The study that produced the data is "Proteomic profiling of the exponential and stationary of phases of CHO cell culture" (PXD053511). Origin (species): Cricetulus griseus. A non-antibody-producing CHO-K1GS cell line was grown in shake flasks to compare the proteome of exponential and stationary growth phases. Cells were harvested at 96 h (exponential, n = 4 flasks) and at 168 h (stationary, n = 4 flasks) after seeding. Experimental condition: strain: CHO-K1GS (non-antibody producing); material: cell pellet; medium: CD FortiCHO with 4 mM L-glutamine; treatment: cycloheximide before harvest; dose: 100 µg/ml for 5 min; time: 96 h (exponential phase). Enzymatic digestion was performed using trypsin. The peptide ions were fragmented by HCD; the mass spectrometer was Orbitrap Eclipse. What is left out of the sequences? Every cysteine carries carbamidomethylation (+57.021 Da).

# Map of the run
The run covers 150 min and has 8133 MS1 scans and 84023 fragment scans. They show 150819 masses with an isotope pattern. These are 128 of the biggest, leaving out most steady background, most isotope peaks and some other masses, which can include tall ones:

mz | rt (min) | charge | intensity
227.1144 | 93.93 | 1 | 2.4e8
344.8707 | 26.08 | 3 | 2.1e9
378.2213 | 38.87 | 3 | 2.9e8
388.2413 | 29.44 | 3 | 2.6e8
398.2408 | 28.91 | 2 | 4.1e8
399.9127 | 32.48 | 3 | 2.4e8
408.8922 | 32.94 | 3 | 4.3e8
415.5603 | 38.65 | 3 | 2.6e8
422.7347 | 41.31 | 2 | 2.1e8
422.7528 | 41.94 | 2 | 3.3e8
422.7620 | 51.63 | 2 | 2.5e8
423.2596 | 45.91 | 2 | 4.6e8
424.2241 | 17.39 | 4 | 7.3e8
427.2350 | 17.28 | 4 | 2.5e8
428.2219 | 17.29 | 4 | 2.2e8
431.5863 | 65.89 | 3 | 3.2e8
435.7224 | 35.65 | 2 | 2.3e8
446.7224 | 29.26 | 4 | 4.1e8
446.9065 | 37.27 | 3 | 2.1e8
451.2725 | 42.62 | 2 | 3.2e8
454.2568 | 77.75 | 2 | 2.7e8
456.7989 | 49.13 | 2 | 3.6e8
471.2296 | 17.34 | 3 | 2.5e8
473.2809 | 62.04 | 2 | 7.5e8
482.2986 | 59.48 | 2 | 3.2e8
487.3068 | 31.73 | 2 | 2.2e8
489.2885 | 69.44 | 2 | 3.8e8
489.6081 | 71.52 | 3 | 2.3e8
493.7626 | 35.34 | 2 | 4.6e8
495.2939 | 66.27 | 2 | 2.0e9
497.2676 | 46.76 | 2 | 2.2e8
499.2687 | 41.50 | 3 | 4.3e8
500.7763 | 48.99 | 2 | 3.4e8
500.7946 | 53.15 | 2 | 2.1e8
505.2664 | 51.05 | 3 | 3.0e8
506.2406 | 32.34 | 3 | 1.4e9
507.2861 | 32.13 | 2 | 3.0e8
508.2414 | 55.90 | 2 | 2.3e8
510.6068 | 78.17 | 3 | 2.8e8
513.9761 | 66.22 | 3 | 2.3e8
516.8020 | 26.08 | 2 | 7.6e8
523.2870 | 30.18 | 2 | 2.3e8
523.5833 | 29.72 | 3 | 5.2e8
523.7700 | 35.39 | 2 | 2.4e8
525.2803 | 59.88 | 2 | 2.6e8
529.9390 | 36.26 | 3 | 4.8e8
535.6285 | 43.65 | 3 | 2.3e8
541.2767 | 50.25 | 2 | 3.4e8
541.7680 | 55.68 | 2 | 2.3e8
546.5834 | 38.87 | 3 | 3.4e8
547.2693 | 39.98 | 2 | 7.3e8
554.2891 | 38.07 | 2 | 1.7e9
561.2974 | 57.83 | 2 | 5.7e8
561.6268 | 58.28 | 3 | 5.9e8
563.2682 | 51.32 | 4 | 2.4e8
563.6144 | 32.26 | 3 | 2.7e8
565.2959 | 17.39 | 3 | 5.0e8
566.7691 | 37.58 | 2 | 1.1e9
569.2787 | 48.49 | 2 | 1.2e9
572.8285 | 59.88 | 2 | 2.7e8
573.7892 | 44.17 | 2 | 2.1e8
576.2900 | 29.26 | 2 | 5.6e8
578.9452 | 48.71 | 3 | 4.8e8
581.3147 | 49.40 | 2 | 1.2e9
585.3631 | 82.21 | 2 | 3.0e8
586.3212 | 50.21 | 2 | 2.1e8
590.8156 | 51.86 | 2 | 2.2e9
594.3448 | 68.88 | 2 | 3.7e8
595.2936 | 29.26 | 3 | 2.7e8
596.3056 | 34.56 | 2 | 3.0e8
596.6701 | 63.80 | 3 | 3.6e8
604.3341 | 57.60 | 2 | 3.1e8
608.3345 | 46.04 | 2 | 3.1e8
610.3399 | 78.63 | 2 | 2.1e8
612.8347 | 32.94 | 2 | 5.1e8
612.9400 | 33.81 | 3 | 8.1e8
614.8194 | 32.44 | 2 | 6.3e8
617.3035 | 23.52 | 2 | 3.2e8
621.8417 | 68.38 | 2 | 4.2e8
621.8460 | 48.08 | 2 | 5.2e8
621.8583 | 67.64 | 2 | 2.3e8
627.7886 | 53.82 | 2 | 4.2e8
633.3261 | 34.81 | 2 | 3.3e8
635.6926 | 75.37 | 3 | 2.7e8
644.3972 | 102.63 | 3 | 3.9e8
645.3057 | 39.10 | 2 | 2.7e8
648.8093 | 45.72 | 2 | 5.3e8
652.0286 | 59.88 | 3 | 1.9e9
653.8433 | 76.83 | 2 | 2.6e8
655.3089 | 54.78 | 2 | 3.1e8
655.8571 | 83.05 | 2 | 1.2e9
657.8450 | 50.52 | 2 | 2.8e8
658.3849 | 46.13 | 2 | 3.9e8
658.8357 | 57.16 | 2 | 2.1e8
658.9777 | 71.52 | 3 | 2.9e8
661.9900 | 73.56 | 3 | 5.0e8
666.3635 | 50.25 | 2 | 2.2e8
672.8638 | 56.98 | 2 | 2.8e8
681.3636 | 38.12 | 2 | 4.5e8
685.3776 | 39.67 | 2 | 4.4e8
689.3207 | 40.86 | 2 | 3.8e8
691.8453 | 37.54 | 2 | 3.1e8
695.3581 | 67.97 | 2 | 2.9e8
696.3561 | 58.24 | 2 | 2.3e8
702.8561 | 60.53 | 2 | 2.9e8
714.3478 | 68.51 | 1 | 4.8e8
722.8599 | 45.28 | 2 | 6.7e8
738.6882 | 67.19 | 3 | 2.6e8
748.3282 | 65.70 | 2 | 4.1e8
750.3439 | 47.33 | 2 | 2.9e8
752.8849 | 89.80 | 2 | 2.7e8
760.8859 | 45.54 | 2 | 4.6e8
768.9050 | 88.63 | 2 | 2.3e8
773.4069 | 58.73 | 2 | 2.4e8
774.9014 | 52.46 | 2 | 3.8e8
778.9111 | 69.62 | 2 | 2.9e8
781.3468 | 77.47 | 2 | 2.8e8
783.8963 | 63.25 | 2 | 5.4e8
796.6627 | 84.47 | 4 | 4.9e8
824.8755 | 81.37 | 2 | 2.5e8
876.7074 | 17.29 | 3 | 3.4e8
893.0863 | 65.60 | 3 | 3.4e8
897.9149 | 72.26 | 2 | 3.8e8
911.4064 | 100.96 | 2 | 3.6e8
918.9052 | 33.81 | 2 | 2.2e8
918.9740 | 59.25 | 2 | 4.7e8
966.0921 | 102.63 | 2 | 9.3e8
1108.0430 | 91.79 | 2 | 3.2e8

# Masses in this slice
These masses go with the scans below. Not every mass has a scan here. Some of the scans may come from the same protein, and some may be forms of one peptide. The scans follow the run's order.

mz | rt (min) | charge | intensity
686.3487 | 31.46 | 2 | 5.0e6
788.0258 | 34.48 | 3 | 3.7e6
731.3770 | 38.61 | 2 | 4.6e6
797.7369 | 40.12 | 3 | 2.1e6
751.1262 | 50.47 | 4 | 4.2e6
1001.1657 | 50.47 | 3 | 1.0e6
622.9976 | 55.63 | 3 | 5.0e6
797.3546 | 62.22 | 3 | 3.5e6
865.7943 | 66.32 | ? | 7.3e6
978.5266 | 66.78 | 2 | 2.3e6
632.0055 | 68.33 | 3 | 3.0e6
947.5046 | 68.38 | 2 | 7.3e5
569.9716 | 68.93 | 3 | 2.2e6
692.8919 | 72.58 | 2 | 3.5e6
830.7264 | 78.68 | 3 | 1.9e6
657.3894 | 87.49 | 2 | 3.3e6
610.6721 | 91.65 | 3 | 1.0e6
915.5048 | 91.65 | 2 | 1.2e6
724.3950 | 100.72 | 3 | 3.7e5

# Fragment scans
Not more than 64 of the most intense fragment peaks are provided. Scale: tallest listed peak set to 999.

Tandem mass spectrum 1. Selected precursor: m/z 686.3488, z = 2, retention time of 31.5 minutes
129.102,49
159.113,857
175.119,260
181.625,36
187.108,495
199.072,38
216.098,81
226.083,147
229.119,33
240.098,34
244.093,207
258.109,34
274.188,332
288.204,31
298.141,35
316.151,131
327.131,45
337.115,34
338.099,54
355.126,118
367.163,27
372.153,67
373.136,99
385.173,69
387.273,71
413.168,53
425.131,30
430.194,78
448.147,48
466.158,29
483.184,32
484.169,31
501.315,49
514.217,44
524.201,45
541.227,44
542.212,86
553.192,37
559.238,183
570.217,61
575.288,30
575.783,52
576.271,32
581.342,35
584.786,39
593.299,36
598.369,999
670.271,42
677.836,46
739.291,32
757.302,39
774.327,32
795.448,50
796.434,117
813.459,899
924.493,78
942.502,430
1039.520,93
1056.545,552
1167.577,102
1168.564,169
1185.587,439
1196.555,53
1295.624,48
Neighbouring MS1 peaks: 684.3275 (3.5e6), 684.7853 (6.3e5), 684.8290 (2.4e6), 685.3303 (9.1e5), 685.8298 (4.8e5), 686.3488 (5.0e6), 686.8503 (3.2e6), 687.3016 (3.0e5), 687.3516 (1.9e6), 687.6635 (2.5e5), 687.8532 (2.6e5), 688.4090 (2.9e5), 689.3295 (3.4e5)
Explained peaks:
175.119  y1+ +R
274.188  y2+ +V
387.273  y3+ +I
501.315  y4+ +N
598.369  y5+ +P
813.459  y7+ +QS
942.502  y8+ +E
1056.545  y9+ +N
1185.587  y10+ +E
593.299  y10++
187.108  b2+ +SV
316.151  b3+ +E
430.194  b4+ +N
559.238  b5+ +E
774.327  b7+ +QS
581.342  y5-NH3+
795.448  y7-H2O+
796.434  y7-NH3+
924.493  y8-H2O+
1039.520  y9-NH3+
1167.577  y10-H2O+
1168.564  y10-NH3+
584.786  y10-NH3++
298.141  b3-H2O+
413.168  b4-NH3+
541.227  b5-H2O+
542.212  b5-NH3+
670.271  b6-NH3+
757.302  b7-NH3+
159.113  a2+
677.836  precursor-NH3++
216.098  internal-QS
226.083  internal-EN-H2O
229.119  internal-VE
240.098  internal-EQ-H2O
244.093  internal-EN
258.109  internal-EQ
355.126  internal-ENE-H2O
372.153  internal-NEQ
373.136  internal-ENE
Leading candidate: SVENEQSPNIVR
Confidence: almost certain, 99%

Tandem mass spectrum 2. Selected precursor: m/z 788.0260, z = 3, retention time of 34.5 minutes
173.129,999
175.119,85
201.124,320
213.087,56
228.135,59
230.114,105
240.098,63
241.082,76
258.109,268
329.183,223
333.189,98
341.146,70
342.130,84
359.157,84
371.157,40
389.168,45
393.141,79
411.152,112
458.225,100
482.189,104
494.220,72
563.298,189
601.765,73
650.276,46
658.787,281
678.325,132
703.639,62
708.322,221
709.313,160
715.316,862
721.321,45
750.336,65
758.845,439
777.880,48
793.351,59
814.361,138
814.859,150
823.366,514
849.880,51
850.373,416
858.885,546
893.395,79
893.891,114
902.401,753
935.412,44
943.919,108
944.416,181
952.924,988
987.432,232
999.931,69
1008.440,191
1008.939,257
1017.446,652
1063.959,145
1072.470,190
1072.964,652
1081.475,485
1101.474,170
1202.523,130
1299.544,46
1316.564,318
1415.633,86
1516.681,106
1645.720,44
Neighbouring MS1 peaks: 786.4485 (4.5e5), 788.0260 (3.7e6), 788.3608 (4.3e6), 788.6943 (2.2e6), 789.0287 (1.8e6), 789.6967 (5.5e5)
Explained peaks:
175.119  y1+ +R
333.189  y3+ +SA
563.298  y5+ +MV
678.325  y6+ +D
793.351  y7+ +D
850.373  y8+ +G
987.432  y9+ +H
494.220  y9++
1101.474  y10+ +N
1202.523  y11+ +T
601.765  y11++
1316.564  y12+ +N
658.787  y12++
1415.633  y13+ +V
708.322  y13++
1516.681  y14+ +T
758.845  y14++
1645.720  y15+ +E
823.366  y15++
858.885  y16++ +A
902.401  y17++ +S
952.924  y18++ +T
1017.446  y19++ +E
1081.475  y20++ +Q
721.321  y20+++
201.124  b2+ +TV
329.183  b3+ +Q
458.225  b4+ +E
1299.544  y12-NH3+
650.276  y12-NH3++
750.336  y14-NH3++
814.361  y15-H2O++
814.859  y15-NH3++
849.880  y16-H2O++
893.395  y17-H2O++
893.891  y17-NH3++
943.919  y18-H2O++
944.416  y18-NH3++
1008.440  y19-H2O++
1008.939  y19-NH3++
1072.470  y20-H2O++
1072.964  y20-NH3++
173.129  a2+
228.135  internal-VQ
230.114  internal-QE-CO
240.098  internal-QE-H2O
258.109  internal-QE
341.146  internal-QET-H2O
359.157  internal-QET
389.168  internal-ETSA
Leading candidate: TVQETSAETVNTNHGDDMVSAR
Confidence: almost certain, 99%

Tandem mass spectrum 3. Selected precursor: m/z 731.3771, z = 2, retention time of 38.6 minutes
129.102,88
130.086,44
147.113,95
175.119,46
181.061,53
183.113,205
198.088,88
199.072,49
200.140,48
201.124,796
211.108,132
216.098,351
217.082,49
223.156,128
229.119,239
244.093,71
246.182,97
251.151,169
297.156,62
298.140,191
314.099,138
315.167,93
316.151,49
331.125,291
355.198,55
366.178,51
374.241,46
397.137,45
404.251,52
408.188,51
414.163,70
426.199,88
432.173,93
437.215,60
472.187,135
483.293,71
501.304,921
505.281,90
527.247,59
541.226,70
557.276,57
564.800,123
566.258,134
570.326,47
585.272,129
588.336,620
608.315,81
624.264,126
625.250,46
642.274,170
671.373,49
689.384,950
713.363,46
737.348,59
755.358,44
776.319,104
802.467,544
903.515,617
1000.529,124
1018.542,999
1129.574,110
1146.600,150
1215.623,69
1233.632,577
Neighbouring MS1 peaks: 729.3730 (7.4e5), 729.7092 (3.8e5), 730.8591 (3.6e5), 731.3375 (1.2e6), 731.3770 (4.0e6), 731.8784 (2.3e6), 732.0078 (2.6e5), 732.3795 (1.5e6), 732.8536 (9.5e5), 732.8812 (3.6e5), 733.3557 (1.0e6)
Explained peaks:
147.113  y1+ +K
246.182  y2+ +V
404.251  y4+ +GT
501.304  y5+ +P
588.336  y6+ +S
689.384  y7+ +T
802.467  y8+ +L
903.515  y9+ +T
1018.542  y10+ +D
1146.600  y11+ +Q
1233.632  y12+ +S
229.119  b2+ +EV
316.151  b3+ +S
129.102  y1-H2O+
130.086  y1-NH3+
483.293  y5-H2O+
570.326  y6-H2O+
671.373  y7-H2O+
1000.529  y10-H2O+
1129.574  y11-NH3+
564.800  y11-H2O++
1215.623  y12-H2O+
608.315  y12-H2O++
211.108  b2-H2O+
298.140  b3-H2O+
426.199  b4-H2O+
541.226  b5-H2O+
642.274  b6-H2O+
755.358  b7-H2O+
201.124  a2+
198.088  internal-SQ-H2O
199.072  internal-DT-H2O
216.098  internal-SQ
217.082  internal-DT
244.093  internal-QD
297.156  internal-VSQ-H2O
315.167  internal-VSQ
331.125  internal-SQD
355.198  internal-PGTV
432.173  internal-SQDT
Leading candidate: EVSQDTLTSPGTVK
Confidence: almost certain, 99%

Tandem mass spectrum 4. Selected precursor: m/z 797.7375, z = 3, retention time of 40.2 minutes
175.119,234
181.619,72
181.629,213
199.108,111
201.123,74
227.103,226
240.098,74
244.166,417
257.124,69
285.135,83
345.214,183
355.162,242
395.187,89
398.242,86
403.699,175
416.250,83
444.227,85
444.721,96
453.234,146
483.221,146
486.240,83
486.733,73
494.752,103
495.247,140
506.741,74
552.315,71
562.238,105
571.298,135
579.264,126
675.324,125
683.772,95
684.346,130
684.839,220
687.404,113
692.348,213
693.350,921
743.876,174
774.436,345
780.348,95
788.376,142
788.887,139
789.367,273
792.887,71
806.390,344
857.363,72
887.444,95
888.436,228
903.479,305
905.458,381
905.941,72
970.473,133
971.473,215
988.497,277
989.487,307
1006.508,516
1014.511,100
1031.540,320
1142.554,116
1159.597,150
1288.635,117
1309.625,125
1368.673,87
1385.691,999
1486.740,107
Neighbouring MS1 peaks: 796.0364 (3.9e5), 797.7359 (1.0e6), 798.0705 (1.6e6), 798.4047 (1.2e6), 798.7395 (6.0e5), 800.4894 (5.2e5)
Explained peaks:
244.166  y2+ +PK
345.214  y3+ +T
416.250  y4+ +A
687.404  y7+ +SAI
774.436  y8+ +S
903.479  y9+ +E
1031.540  y10+ +Q
1159.597  y11+ +Q
1288.635  y12+ +E
1385.691  y13+ +P
693.350  y13++
1486.740  y14+ +T
743.876  y14++
579.264  b5+
692.348  b6+ +L
806.390  b7+ +N
403.699  b7++
905.458  b8+ +V
453.234  b8++
1006.508  b9+ +T
398.242  y4-H2O+
1014.511  y10-NH3+
571.298  y11-H2O++
1368.673  y13-NH3+
684.346  y13-H2O++
684.839  y13-NH3++
562.238  b5-NH3+
675.324  b6-NH3+
788.376  b7-H2O+
789.367  b7-NH3+
395.187  b7-NH3++
887.444  b8-H2O+
888.436  b8-NH3+
444.227  b8-H2O++
444.721  b8-NH3++
988.497  b9-H2O+
989.487  b9-NH3+
494.752  b9-H2O++
495.247  b9-NH3++
199.108  internal-TP
201.123  internal-VT
227.103  internal-PE
257.124  internal-QQ
355.162  internal-PEQ
483.221  internal-PEQQ
Leading candidate: QHAQNLNVTPEQQESSAIATPK
Confidence: almost certain, 99%

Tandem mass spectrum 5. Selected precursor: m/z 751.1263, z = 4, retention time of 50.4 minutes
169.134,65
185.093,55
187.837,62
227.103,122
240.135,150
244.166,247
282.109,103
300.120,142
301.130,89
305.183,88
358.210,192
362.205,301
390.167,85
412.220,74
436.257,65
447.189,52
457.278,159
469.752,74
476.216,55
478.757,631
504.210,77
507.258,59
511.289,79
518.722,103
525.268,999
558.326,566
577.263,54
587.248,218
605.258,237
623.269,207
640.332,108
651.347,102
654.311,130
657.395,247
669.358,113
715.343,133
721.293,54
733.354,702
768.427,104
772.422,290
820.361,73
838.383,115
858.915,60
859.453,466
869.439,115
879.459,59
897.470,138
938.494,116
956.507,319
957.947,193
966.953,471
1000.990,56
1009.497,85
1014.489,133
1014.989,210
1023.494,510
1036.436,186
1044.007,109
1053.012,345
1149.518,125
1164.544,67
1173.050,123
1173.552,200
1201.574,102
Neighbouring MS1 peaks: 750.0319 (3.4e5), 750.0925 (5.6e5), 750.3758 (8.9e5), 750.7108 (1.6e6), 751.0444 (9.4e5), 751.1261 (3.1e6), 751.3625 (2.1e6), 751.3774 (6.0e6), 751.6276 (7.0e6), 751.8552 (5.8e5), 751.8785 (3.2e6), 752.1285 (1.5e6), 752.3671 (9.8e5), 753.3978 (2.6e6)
Explained peaks:
244.166  y2+ +PK
358.210  y3+ +N
457.278  y4+ +V
558.326  y5+ +T
657.395  y6+ +V
772.422  y7+ +D
859.453  y8+ +S
956.507  y9+ +P
478.757  y9++
1053.012  y19++
669.358  b6+
768.427  b7+ +V
897.470  b8+ +E
858.915  b15++
966.953  b17++ +TD
1023.494  b18++ +L
1173.050  b21++ +PSD
938.494  y9-H2O+
469.752  y9-H2O++
1044.007  y19-H2O++
240.135  b2-H2O+
436.257  b4-H2O+
651.347  b6-H2O+
879.459  b8-H2O+
957.947  b17-H2O++
1014.489  b18-H2O++
1014.989  b18-NH3++
1164.544  b21-NH3++
185.093  internal-PS
227.103  internal-EP
282.109  internal-PSD-H2O
300.120  internal-PSD
412.220  internal-PVSQ
511.289  internal-PVSQV
640.332  internal-PVSQVE
721.293  internal-PDNQEH
1173.552  b21++ isotope
Leading candidate: EKPVSQVEPDNQEHVTDLPSDVTVNPK
Confidence: almost certain, 99%

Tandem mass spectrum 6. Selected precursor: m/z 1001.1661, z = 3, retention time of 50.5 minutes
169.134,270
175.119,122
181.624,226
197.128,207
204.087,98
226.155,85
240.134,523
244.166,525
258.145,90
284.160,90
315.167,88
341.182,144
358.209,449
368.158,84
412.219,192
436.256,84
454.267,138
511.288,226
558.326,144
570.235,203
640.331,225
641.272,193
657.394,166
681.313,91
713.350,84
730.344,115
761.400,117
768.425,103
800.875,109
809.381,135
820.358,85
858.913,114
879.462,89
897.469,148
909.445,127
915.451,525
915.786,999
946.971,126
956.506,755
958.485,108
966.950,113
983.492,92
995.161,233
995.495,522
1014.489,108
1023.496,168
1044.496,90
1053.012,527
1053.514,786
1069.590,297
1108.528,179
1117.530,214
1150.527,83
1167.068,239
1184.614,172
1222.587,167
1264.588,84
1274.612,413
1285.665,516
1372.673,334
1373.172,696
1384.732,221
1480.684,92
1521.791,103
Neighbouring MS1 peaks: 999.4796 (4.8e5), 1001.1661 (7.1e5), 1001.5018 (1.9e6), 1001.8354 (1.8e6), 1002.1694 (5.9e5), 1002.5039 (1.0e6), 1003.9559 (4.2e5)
The same neutral mass as scan 5, at another charge and at about the same time. Recurring here: that scan's b17++, b18++, y2+, y3+, y5+, y6+, y9+ and y19++.
Explained peaks:
244.166  y2+ +PK
358.209  y3+ +N
558.326  y5+ +TV
657.394  y6+ +V
956.506  y9+ +PSD
1069.590  y10+ +L
1184.614  y11+ +D
1285.665  y12+ +T
1384.732  y13+ +V
1521.791  y14+ +H
761.400  y14++
946.971  y17++ +NQE
1053.012  y19++ +PD
1117.530  y20++ +E
1167.068  y21++ +V
1274.612  y23++ +SQ
1372.673  y25++ +PV
915.451  y25+++
258.145  b2+ +EK
454.267  b4+ +PV
768.425  b7+ +SQV
897.469  b8+ +E
1480.684  b13+
809.381  b14++ +H
858.913  b15++ +V
909.445  b16++ +T
966.950  b17++ +D
1023.496  b18++ +L
1222.587  b22++
226.155  y2-H2O+
341.182  y3-NH3+
1044.496  y19-NH3++
1108.528  y20-H2O++
240.134  b2-H2O+
436.256  b4-H2O+
879.462  b8-H2O+
1014.489  b18-H2O++
1264.588  b23-NH3++
995.161  precursor-H2O+++
995.495  precursor-NH3+++
169.134  internal-PV-CO
197.128  internal-PV
284.160  internal-PVS
315.167  internal-VSQ
412.219  internal-PVSQ
511.288  internal-PVSQV
640.331  internal-PVSQVE
915.786  y25+++ isotope
1053.514  y19++ isotope
1373.172  y25++ isotope
Leading candidate: EKPVSQVEPDNQEHVTDLPSDVTVNPK
Confidence: almost certain, 99%

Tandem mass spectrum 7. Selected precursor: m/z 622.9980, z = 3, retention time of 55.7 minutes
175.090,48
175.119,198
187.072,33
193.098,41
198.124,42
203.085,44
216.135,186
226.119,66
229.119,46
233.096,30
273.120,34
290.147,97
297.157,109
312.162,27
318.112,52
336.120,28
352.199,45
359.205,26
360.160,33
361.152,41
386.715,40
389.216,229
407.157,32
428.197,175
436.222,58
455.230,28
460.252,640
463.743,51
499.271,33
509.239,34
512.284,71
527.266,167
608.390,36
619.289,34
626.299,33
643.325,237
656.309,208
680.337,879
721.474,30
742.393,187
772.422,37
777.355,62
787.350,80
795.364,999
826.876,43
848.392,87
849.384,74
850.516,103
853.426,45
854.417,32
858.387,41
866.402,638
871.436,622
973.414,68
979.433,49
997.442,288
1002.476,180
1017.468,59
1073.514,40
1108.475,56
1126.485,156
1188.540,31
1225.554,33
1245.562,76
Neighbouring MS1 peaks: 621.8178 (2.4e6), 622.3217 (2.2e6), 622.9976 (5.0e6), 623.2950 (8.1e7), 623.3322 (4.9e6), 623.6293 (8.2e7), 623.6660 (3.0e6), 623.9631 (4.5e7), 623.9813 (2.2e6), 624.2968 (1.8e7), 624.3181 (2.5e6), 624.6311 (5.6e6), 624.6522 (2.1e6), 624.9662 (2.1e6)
Explained peaks:
175.119  y1+ +R
359.205  y3+ +PS
619.289  y5+ +EM
849.384  y7+ +TE
1017.468  y9+ +PA
509.239  y9++
608.390  b5+
721.474  b6+ +L
850.516  b7+ +E
Leading candidate: LRPQLLEPATEEMPSR
Confidence: highly likely, 90%
Probably co-isolated: SKPGAAMVEMADGYAVDR (3+, m/z 623.30): b2+ 216.135, y2+ 290.147, y3+ 389.216, y4+ 460.252, b6+ 512.284, b7+ 643.325, y6+ 680.337, b8+ 742.393, y7+ 795.364, y8+ 866.402, b9+ 871.436, y9+ 997.442, b10+ 1002.476, b11+ 1073.514, y10+ 1126.485, b12+ 1188.540, y11+ 1225.554, b13+ 1245.562

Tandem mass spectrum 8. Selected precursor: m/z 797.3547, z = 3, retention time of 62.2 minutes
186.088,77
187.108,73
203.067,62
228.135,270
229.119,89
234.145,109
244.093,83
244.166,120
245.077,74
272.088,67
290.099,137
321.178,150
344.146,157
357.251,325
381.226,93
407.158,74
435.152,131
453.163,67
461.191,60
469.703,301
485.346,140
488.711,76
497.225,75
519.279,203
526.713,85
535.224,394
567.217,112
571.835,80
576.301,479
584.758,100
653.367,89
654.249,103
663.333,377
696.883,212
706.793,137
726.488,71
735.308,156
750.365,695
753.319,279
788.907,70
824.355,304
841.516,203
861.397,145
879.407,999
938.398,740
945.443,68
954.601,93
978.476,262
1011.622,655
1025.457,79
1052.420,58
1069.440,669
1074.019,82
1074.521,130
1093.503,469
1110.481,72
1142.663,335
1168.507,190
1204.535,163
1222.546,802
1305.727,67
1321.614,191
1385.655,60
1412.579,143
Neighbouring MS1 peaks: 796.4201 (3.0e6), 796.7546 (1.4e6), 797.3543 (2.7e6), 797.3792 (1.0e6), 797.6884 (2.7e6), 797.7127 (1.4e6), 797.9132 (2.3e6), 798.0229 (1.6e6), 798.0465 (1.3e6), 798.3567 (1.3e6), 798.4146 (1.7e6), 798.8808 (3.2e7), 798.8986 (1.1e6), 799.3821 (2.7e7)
Explained peaks:
234.145  y2+ +SK
321.178  y3+ +S
519.279  y5+ +PT
576.301  y6+ +G
663.333  y7+ +S
750.365  y8+ +S
879.407  y9+ +E
978.476  y10+ +V
1093.503  y11+ +D
1222.546  y12+ +E
1321.614  y13+ +V
567.217  b5+
654.249  b6+ +S
753.319  b7+ +V
824.355  b8+ +A
938.398  b9+ +N
469.703  b9++
1069.440  b10+ +M
535.224  b10++
1168.507  b11+ +V
584.758  b11++
1412.579  b13+ +ED
706.793  b13++
861.397  y9-H2O+
1204.535  y12-H2O+
1025.457  y20-NH3++
735.308  b7-H2O+
461.191  b9-NH3++
1052.420  b10-NH3+
526.713  b10-NH3++
186.088  internal-AN
187.108  internal-SV
229.119  internal-VE
244.093  internal-NE
245.077  internal-ED
344.146  internal-VED
Leading candidate: ADHNESVANMVEDVESSGPTSSK
Confidence: almost certain, 99%
Probably co-isolated: SDSYMGLDQIKPLK (2+, m/z 797.91): b2+ 203.067, b3+ 290.099, y3+ 357.251, b4+ 453.163, y4+ 485.346, y6+ 726.488, y7+ 841.516, y8+ 954.601, y9+ 1011.622, b10+ 1110.481, y10+ 1142.663, y11+ 1305.727

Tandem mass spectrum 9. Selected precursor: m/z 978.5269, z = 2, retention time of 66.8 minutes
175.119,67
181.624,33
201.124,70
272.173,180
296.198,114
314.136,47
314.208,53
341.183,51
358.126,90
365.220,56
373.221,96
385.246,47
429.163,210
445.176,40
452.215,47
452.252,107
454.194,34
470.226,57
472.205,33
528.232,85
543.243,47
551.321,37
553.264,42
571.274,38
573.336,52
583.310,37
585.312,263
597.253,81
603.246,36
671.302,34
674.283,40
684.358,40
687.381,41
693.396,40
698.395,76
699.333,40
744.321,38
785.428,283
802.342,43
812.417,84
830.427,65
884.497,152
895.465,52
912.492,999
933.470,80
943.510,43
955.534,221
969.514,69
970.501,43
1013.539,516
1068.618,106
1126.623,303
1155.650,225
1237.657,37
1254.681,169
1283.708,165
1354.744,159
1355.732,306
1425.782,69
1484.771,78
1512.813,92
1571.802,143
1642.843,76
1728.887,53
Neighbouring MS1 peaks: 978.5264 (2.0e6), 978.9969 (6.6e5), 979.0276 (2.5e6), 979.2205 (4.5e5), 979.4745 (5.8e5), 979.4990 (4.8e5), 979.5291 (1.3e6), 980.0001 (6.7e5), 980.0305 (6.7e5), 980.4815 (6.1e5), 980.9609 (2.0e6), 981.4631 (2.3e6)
Explained peaks:
175.119  y1+ +R
272.173  y2+ +P
373.221  y3+ +T
573.336  y5+ +SL
687.381  y6+ +N
912.492  y8+ +PQ
1013.539  y9+ +T
1126.623  y10+ +L
1254.681  y11+ +Q
1355.732  y12+ +T
1484.771  y13+ +E
1571.802  y14+ +S
1642.843  y15+ +A
201.124  b2+ +IS
314.208  b3+ +I
385.246  b4+ +A
830.427  b8+
943.510  b9+ +L
895.465  y8-NH3+
1237.657  y11-NH3+
296.198  b3-H2O+
583.310  b6-H2O+
684.358  b7-H2O+
812.417  b8-H2O+
969.514  precursor-H2O++
Leading candidate: ISIASETQLTPQNSLTPR
Confidence: almost certain, 99%
Probably co-isolated: MPSESAAQSLAVSLPNQAR (2+, m/z 979.00): b4+ 445.176, y5+ 585.312, b6+ 603.246, b7+ 674.283, y6+ 698.395, y7+ 785.428, b8+ 802.342, y8+ 884.497, y9+ 955.534, y10+ 1068.618, y11+ 1155.650, y12+ 1283.708, y13+ 1354.744, y14+ 1425.782, y15+ 1512.813, y17+ 1728.887

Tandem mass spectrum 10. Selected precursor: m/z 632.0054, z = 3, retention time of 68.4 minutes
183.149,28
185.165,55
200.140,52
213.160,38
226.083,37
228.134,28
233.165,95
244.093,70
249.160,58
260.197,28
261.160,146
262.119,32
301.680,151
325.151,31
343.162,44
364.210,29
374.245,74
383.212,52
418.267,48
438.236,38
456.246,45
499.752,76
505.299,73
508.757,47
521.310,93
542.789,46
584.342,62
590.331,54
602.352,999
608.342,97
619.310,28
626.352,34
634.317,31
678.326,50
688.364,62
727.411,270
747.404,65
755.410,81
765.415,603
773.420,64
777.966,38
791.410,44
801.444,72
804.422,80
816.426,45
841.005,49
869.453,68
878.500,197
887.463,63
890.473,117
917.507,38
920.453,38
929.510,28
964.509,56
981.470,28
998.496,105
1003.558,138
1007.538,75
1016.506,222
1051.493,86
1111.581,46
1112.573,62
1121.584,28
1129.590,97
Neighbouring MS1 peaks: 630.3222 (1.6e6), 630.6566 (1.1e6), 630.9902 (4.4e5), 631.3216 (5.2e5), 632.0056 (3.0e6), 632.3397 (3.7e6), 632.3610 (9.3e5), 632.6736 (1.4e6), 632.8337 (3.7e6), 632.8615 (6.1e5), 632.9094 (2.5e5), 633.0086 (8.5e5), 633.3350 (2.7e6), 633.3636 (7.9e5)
Explained peaks:
260.197  y2+ +LK
418.267  y4+ +GT
505.299  y5+ +S
602.352  y6+ +P
301.680  y6++
765.415  y7+ +Y
383.212  y7++
878.500  y8+ +L
1007.538  y9+ +E
1121.584  y10+ +N
626.352  b6+
773.420  b7+ +F
887.463  b8+ +N
1016.506  b9+ +E
508.757  b9++
1129.590  b10+ +L
584.342  y6-H2O+
747.404  y7-H2O+
521.310  b5-H2O+
261.160  b5-H2O++
608.342  b6-H2O+
755.410  b7-H2O+
869.453  b8-H2O+
998.496  b9-H2O+
499.752  b9-H2O++
1111.581  b10-H2O+
1112.573  b10-NH3+
200.140  internal-AK
226.083  internal-NE-H2O
244.093  internal-NE
262.119  internal-FN
343.162  internal-PSGT
456.246  internal-PSGTL
Leading candidate: EAKPLSFNELYPSGTLK
Confidence: almost certain, 99%
Probably co-isolated: IFLYPNAGQLK (2+, m/z 632.36): b3+ 374.245, y7+ 727.411, y8+ 890.473, y9+ 1003.558

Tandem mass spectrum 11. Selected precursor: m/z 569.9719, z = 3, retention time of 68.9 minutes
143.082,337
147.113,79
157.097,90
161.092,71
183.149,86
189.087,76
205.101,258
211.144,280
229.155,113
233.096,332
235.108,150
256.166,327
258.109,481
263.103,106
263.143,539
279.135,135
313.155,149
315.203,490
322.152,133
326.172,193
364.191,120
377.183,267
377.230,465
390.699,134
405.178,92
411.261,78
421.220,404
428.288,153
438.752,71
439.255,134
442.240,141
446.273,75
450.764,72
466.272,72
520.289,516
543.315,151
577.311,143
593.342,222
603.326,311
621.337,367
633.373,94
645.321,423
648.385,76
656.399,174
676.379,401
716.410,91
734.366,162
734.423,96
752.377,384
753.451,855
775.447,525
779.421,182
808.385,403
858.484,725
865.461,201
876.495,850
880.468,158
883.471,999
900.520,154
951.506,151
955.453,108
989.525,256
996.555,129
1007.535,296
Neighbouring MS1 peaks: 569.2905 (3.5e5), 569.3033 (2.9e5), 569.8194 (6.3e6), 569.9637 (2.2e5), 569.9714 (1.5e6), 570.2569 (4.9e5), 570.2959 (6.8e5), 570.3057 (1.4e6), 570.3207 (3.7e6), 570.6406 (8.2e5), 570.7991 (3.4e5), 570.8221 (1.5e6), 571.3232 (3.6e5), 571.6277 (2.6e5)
Explained peaks:
147.113  y1+ +K
315.203  y3+ +PA
428.288  y4+ +I
543.315  y5+ +D
656.399  y6+ +L
753.451  y7+ +P
377.230  y7++
900.520  y8+ +F
450.764  y8++
189.087  b2+ +TS
645.321  b6+
808.385  b7+ +Y
955.453  b8+ +F
411.261  y4-NH3+
161.092  a2+
326.172  internal-PLD
377.183  internal-NVY
439.255  internal-PLDI
Leading candidate: TSDKNVYFPLDIPAK
Confidence: almost certain, 99%
Probably co-isolated: TSATWFALSR (2+, m/z 570.30): y4+ 446.273, y5+ 593.342, y6+ 779.421, y7+ 880.468, y8+ 951.506

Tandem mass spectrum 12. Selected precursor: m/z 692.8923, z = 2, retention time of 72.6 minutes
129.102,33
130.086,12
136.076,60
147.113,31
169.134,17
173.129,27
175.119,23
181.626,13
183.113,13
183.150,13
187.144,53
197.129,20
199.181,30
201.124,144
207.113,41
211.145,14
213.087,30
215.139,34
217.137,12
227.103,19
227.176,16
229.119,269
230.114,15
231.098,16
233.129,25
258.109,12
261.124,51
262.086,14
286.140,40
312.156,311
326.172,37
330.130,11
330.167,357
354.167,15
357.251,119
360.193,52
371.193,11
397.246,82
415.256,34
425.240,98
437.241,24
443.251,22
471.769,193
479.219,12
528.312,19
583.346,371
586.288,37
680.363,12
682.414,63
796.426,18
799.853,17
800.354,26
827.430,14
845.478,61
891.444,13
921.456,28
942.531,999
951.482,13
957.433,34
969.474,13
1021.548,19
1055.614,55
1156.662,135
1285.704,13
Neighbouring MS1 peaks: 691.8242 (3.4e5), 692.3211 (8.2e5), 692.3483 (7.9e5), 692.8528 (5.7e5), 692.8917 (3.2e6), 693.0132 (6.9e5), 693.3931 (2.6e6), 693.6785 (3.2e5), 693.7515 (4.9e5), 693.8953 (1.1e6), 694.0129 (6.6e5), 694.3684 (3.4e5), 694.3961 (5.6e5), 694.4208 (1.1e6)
Explained peaks:
147.113  y1+ +K
357.251  y3+ +PI
583.346  y5+ +PE
682.414  y6+ +V
845.478  y7+ +Y
942.531  y8+ +P
471.769  y8++
1055.614  y9+ +L
528.312  y9++
1156.662  y10+ +T
1285.704  y11+ +E
229.119  b2+ +VE
330.167  b3+ +T
443.251  b4+ +L
129.102  y1-H2O+
130.086  y1-NH3+
312.156  b3-H2O+
425.240  b4-H2O+
201.124  a2+
415.256  a4+
169.134  internal-VP-CO
183.150  internal-LP-CO
187.144  internal-TL-CO
197.129  internal-VP
211.145  internal-LP
213.087  internal-ET-H2O
215.139  internal-TL
227.103  internal-PE
231.098  internal-ET
233.129  internal-PY-CO
261.124  internal-PY
326.172  internal-VPE
360.193  internal-PYV
437.241  internal-PEPI
586.288  internal-PYVPE
136.076  Imm-Y
Leading candidate: VETLPYVPEPIK
Confidence: almost certain, 99%

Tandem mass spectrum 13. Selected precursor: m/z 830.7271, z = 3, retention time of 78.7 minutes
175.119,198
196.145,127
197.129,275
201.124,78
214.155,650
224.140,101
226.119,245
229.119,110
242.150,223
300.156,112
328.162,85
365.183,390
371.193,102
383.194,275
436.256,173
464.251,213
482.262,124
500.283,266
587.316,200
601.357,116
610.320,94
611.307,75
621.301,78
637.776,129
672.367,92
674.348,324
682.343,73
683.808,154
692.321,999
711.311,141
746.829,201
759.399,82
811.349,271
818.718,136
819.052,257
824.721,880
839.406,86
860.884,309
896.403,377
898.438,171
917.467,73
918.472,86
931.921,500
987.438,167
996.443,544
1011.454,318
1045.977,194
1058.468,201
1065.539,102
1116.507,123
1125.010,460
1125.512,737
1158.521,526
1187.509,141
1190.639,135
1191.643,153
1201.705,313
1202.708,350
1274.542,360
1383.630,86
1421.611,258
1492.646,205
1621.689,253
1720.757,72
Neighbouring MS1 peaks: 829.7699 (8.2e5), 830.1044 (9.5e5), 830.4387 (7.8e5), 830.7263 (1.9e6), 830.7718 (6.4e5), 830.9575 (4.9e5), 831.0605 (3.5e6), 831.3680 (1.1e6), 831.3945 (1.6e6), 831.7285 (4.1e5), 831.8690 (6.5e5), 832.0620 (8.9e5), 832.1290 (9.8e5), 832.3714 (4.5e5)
Explained peaks:
175.119  y1+ +R
500.283  y4+ +PVE
587.316  y5+ +S
674.348  y6+ +S
898.438  y8+ +SH
1058.468  y9+ +C
1187.509  y10+ +E
1274.542  y11+ +S
637.776  y11++
1421.611  y12+ +F
711.311  y12++
1492.646  y13+ +A
746.829  y13++
1621.689  y14+ +E
811.349  y14++
1720.757  y15+ +V
860.884  y15++
896.403  y16++ +A
931.921  y17++ +A
996.443  y18++ +E
1045.977  y19++ +V
1125.010  y21++ +GT
242.150  b2+ +QI
1158.521  b22++
1116.507  y21-NH3++
224.140  b2-H2O+
383.194  b4-NH3+
482.262  b5-NH3+
610.320  b6-H2O+
611.307  b6-NH3+
682.343  b7-NH3+
987.438  b19-NH3++
214.155  a2+
824.721  precursor-H2O+++
197.129  internal-PV
201.124  internal-TV
229.119  internal-VE
300.156  internal-VEA
371.193  internal-VEAA
1125.512  y21++ isotope
Leading candidate: QIGTVEAAVEAFSECSHSSPVER
Confidence: almost certain, 99%
Probably co-isolated: YDPQFGDAFWNSSK (2+, m/z 831.37): y5+ 621.301, y7+ 839.406, y9+ 1011.454, y12+ 1383.630

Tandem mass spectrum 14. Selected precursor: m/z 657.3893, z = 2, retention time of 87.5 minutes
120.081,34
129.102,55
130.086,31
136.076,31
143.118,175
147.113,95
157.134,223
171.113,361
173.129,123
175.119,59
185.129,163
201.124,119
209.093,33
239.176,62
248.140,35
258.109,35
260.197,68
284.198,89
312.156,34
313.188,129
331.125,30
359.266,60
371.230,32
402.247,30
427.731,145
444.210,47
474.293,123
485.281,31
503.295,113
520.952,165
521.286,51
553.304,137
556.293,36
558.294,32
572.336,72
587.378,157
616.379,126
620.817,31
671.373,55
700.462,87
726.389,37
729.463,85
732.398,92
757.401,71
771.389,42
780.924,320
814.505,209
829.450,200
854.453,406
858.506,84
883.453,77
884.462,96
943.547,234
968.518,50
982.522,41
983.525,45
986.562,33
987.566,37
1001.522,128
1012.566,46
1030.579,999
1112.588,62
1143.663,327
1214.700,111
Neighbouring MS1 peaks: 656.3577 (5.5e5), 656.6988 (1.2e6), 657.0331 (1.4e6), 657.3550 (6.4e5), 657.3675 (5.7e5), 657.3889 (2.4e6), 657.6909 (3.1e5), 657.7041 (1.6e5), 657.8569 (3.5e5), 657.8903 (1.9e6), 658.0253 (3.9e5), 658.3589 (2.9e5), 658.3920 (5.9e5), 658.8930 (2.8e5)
Explained peaks:
147.113  y1+ +K
260.197  y2+ +I
359.266  y3+ +V
474.293  y4+ +D
587.378  y5+ +L
700.462  y6+ +L
814.505  y7+ +N
943.547  y8+ +E
1030.579  y9+ +S
1143.663  y10+ +I
572.336  y10++
1214.700  y11+ +A
171.113  b2+ +VA
284.198  b3+ +I
371.230  b4+ +S
129.102  y1-H2O+
130.086  y1-NH3+
1012.566  y9-H2O+
143.118  a2+
157.134  internal-AI-CO
173.129  internal-IS-CO
185.129  internal-AI
201.124  internal-IS
331.125  internal-SEN
444.210  internal-ISEN
Leading candidate: VAISENLLDVIK
Confidence: almost certain, 99%

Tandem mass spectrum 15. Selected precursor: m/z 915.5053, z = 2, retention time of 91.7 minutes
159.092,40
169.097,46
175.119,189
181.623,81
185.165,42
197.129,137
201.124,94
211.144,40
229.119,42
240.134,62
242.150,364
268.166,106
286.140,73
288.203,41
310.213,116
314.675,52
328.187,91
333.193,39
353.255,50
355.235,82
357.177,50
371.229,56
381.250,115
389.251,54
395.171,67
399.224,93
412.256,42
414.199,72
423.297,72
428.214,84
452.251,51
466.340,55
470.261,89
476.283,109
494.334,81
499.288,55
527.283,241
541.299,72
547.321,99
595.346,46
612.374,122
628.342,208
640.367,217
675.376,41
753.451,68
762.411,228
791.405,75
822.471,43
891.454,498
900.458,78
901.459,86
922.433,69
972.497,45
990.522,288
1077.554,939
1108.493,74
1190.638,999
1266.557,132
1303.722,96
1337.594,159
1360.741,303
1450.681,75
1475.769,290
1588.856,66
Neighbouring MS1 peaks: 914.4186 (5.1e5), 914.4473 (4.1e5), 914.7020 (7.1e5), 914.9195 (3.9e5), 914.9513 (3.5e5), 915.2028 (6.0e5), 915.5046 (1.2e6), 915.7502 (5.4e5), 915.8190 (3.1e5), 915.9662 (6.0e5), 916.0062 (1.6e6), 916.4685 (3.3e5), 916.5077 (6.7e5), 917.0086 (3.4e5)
Explained peaks:
175.119  y1+ +R
288.203  y2+ +I
389.251  y3+ +T
476.283  y4+ +S
547.321  y5+ +A
675.376  y6+ +Q
762.411  y7+ +S
891.454  y8+ +E
990.522  y9+ +V
1077.554  y10+ +S
1190.638  y11+ +L
1303.722  y12+ +I
1360.741  y13+ +G
1475.769  y14+ +D
1588.856  y15+ +L
242.150  b3+ +AAV
355.235  b4+ +L
470.261  b5+ +D
527.283  b6+ +G
640.367  b7+ +I
753.451  b8+ +L
452.251  b5-H2O+
822.471  b9-H2O+
499.288  a6+
612.374  a7+
201.124  internal-LS
229.119  internal-LD
286.140  internal-LDG
328.187  internal-VLD
371.229  internal-GILS
399.224  internal-AVLD
Leading candidate: AAVLDGILSVESQASTIR
Confidence: almost certain, 99%
Probably co-isolated: APVLLAGTADGNTWMWK (2+, m/z 915.97): b2+ 169.097, b3+ 268.166, y2+ 333.193, b4+ 381.250, b5+ 494.334, y9+ 1108.493, y11+ 1266.557, y12+ 1337.594, y13+ 1450.681

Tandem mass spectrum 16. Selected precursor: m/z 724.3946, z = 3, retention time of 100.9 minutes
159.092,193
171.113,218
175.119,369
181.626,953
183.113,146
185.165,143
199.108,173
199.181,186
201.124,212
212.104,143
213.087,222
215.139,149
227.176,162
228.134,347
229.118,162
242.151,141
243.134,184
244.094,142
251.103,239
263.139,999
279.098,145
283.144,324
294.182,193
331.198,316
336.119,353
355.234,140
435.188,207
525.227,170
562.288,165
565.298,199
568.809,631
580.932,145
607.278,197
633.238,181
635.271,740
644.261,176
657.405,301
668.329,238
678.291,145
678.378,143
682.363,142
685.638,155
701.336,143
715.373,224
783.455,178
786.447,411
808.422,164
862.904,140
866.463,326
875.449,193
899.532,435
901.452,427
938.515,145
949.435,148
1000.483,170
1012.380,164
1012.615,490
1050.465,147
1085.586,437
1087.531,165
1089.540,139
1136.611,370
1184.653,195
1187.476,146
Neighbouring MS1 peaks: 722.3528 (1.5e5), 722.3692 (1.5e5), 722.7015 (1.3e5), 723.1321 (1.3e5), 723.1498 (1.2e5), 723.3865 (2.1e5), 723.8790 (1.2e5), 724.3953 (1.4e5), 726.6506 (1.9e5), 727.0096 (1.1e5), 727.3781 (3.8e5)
Explained peaks:
331.198  y3+ +SPK
1184.653  y11+
1085.586  b11+
355.234  y7-H2O++
Leading candidate: EATSATVVQVVNEDVALISPK as its M+1 isotope
Confidence: less likely, 25%

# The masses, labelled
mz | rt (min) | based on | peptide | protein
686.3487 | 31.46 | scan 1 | SVENEQSPNIVR | Ahctf1
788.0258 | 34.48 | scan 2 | TVQETSAETVNTNHGDDMVSAR | Ahctf1
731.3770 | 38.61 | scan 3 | EVSQDTLTSPGTVK | Ahctf1
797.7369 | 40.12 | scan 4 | QHAQNLNVTPEQQESSAIATPK | Ahctf1
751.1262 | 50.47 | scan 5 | EKPVSQVEPDNQEHVTDLPSDVTVNPK | Ahctf1
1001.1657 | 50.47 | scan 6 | EKPVSQVEPDNQEHVTDLPSDVTVNPK | Ahctf1
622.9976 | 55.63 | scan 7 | LRPQLLEPATEEMPSR | Ahctf1
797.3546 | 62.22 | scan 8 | ADHNESVANMVEDVESSGPTSSK | Ahctf1
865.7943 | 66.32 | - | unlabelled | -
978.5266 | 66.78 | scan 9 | ISIASETQLTPQNSLTPR | Ahctf1
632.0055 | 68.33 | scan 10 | EAKPLSFNELYPSGTLK | Ahctf1
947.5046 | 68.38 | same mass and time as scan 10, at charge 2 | EAKPLSFNELYPSGTLK | Ahctf1
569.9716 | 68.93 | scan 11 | TSDKNVYFPLDIPAK | Ahctf1
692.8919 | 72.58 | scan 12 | VETLPYVPEPIK | Ahctf1
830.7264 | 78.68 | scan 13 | QIGTVEAAVEAFSECSHSSPVER | Ahctf1
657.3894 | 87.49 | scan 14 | VAISENLLDVIK | Ahctf1
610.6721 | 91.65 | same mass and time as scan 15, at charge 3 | AAVLDGILSVESQASTIR | Ahctf1
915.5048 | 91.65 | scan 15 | AAVLDGILSVESQASTIR | Ahctf1
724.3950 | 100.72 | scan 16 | EATSATVVQVVNEDVALISPK as its M+1 isotope (only a guess) | Ahctf1, if the peptide is right

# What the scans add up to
- Scans 1, 2, 3, 4, 5, 6, 7, 8, 9, 10, 11, 12, 13, 14 and 15: 14 peptides of AT hook containing transcription factor 1 (Ahctf1, A0A8C2MCJ9). These scans cover residues 1279-1293, 1388-1410, 1432-1472, 1536-1552, 1624-1674, 1714-1735, 1741-1762, 1782-1799, 1806-1819, 1829-1844 and 1863-1874 of its 2241 residues. Scan 16 may belong here too.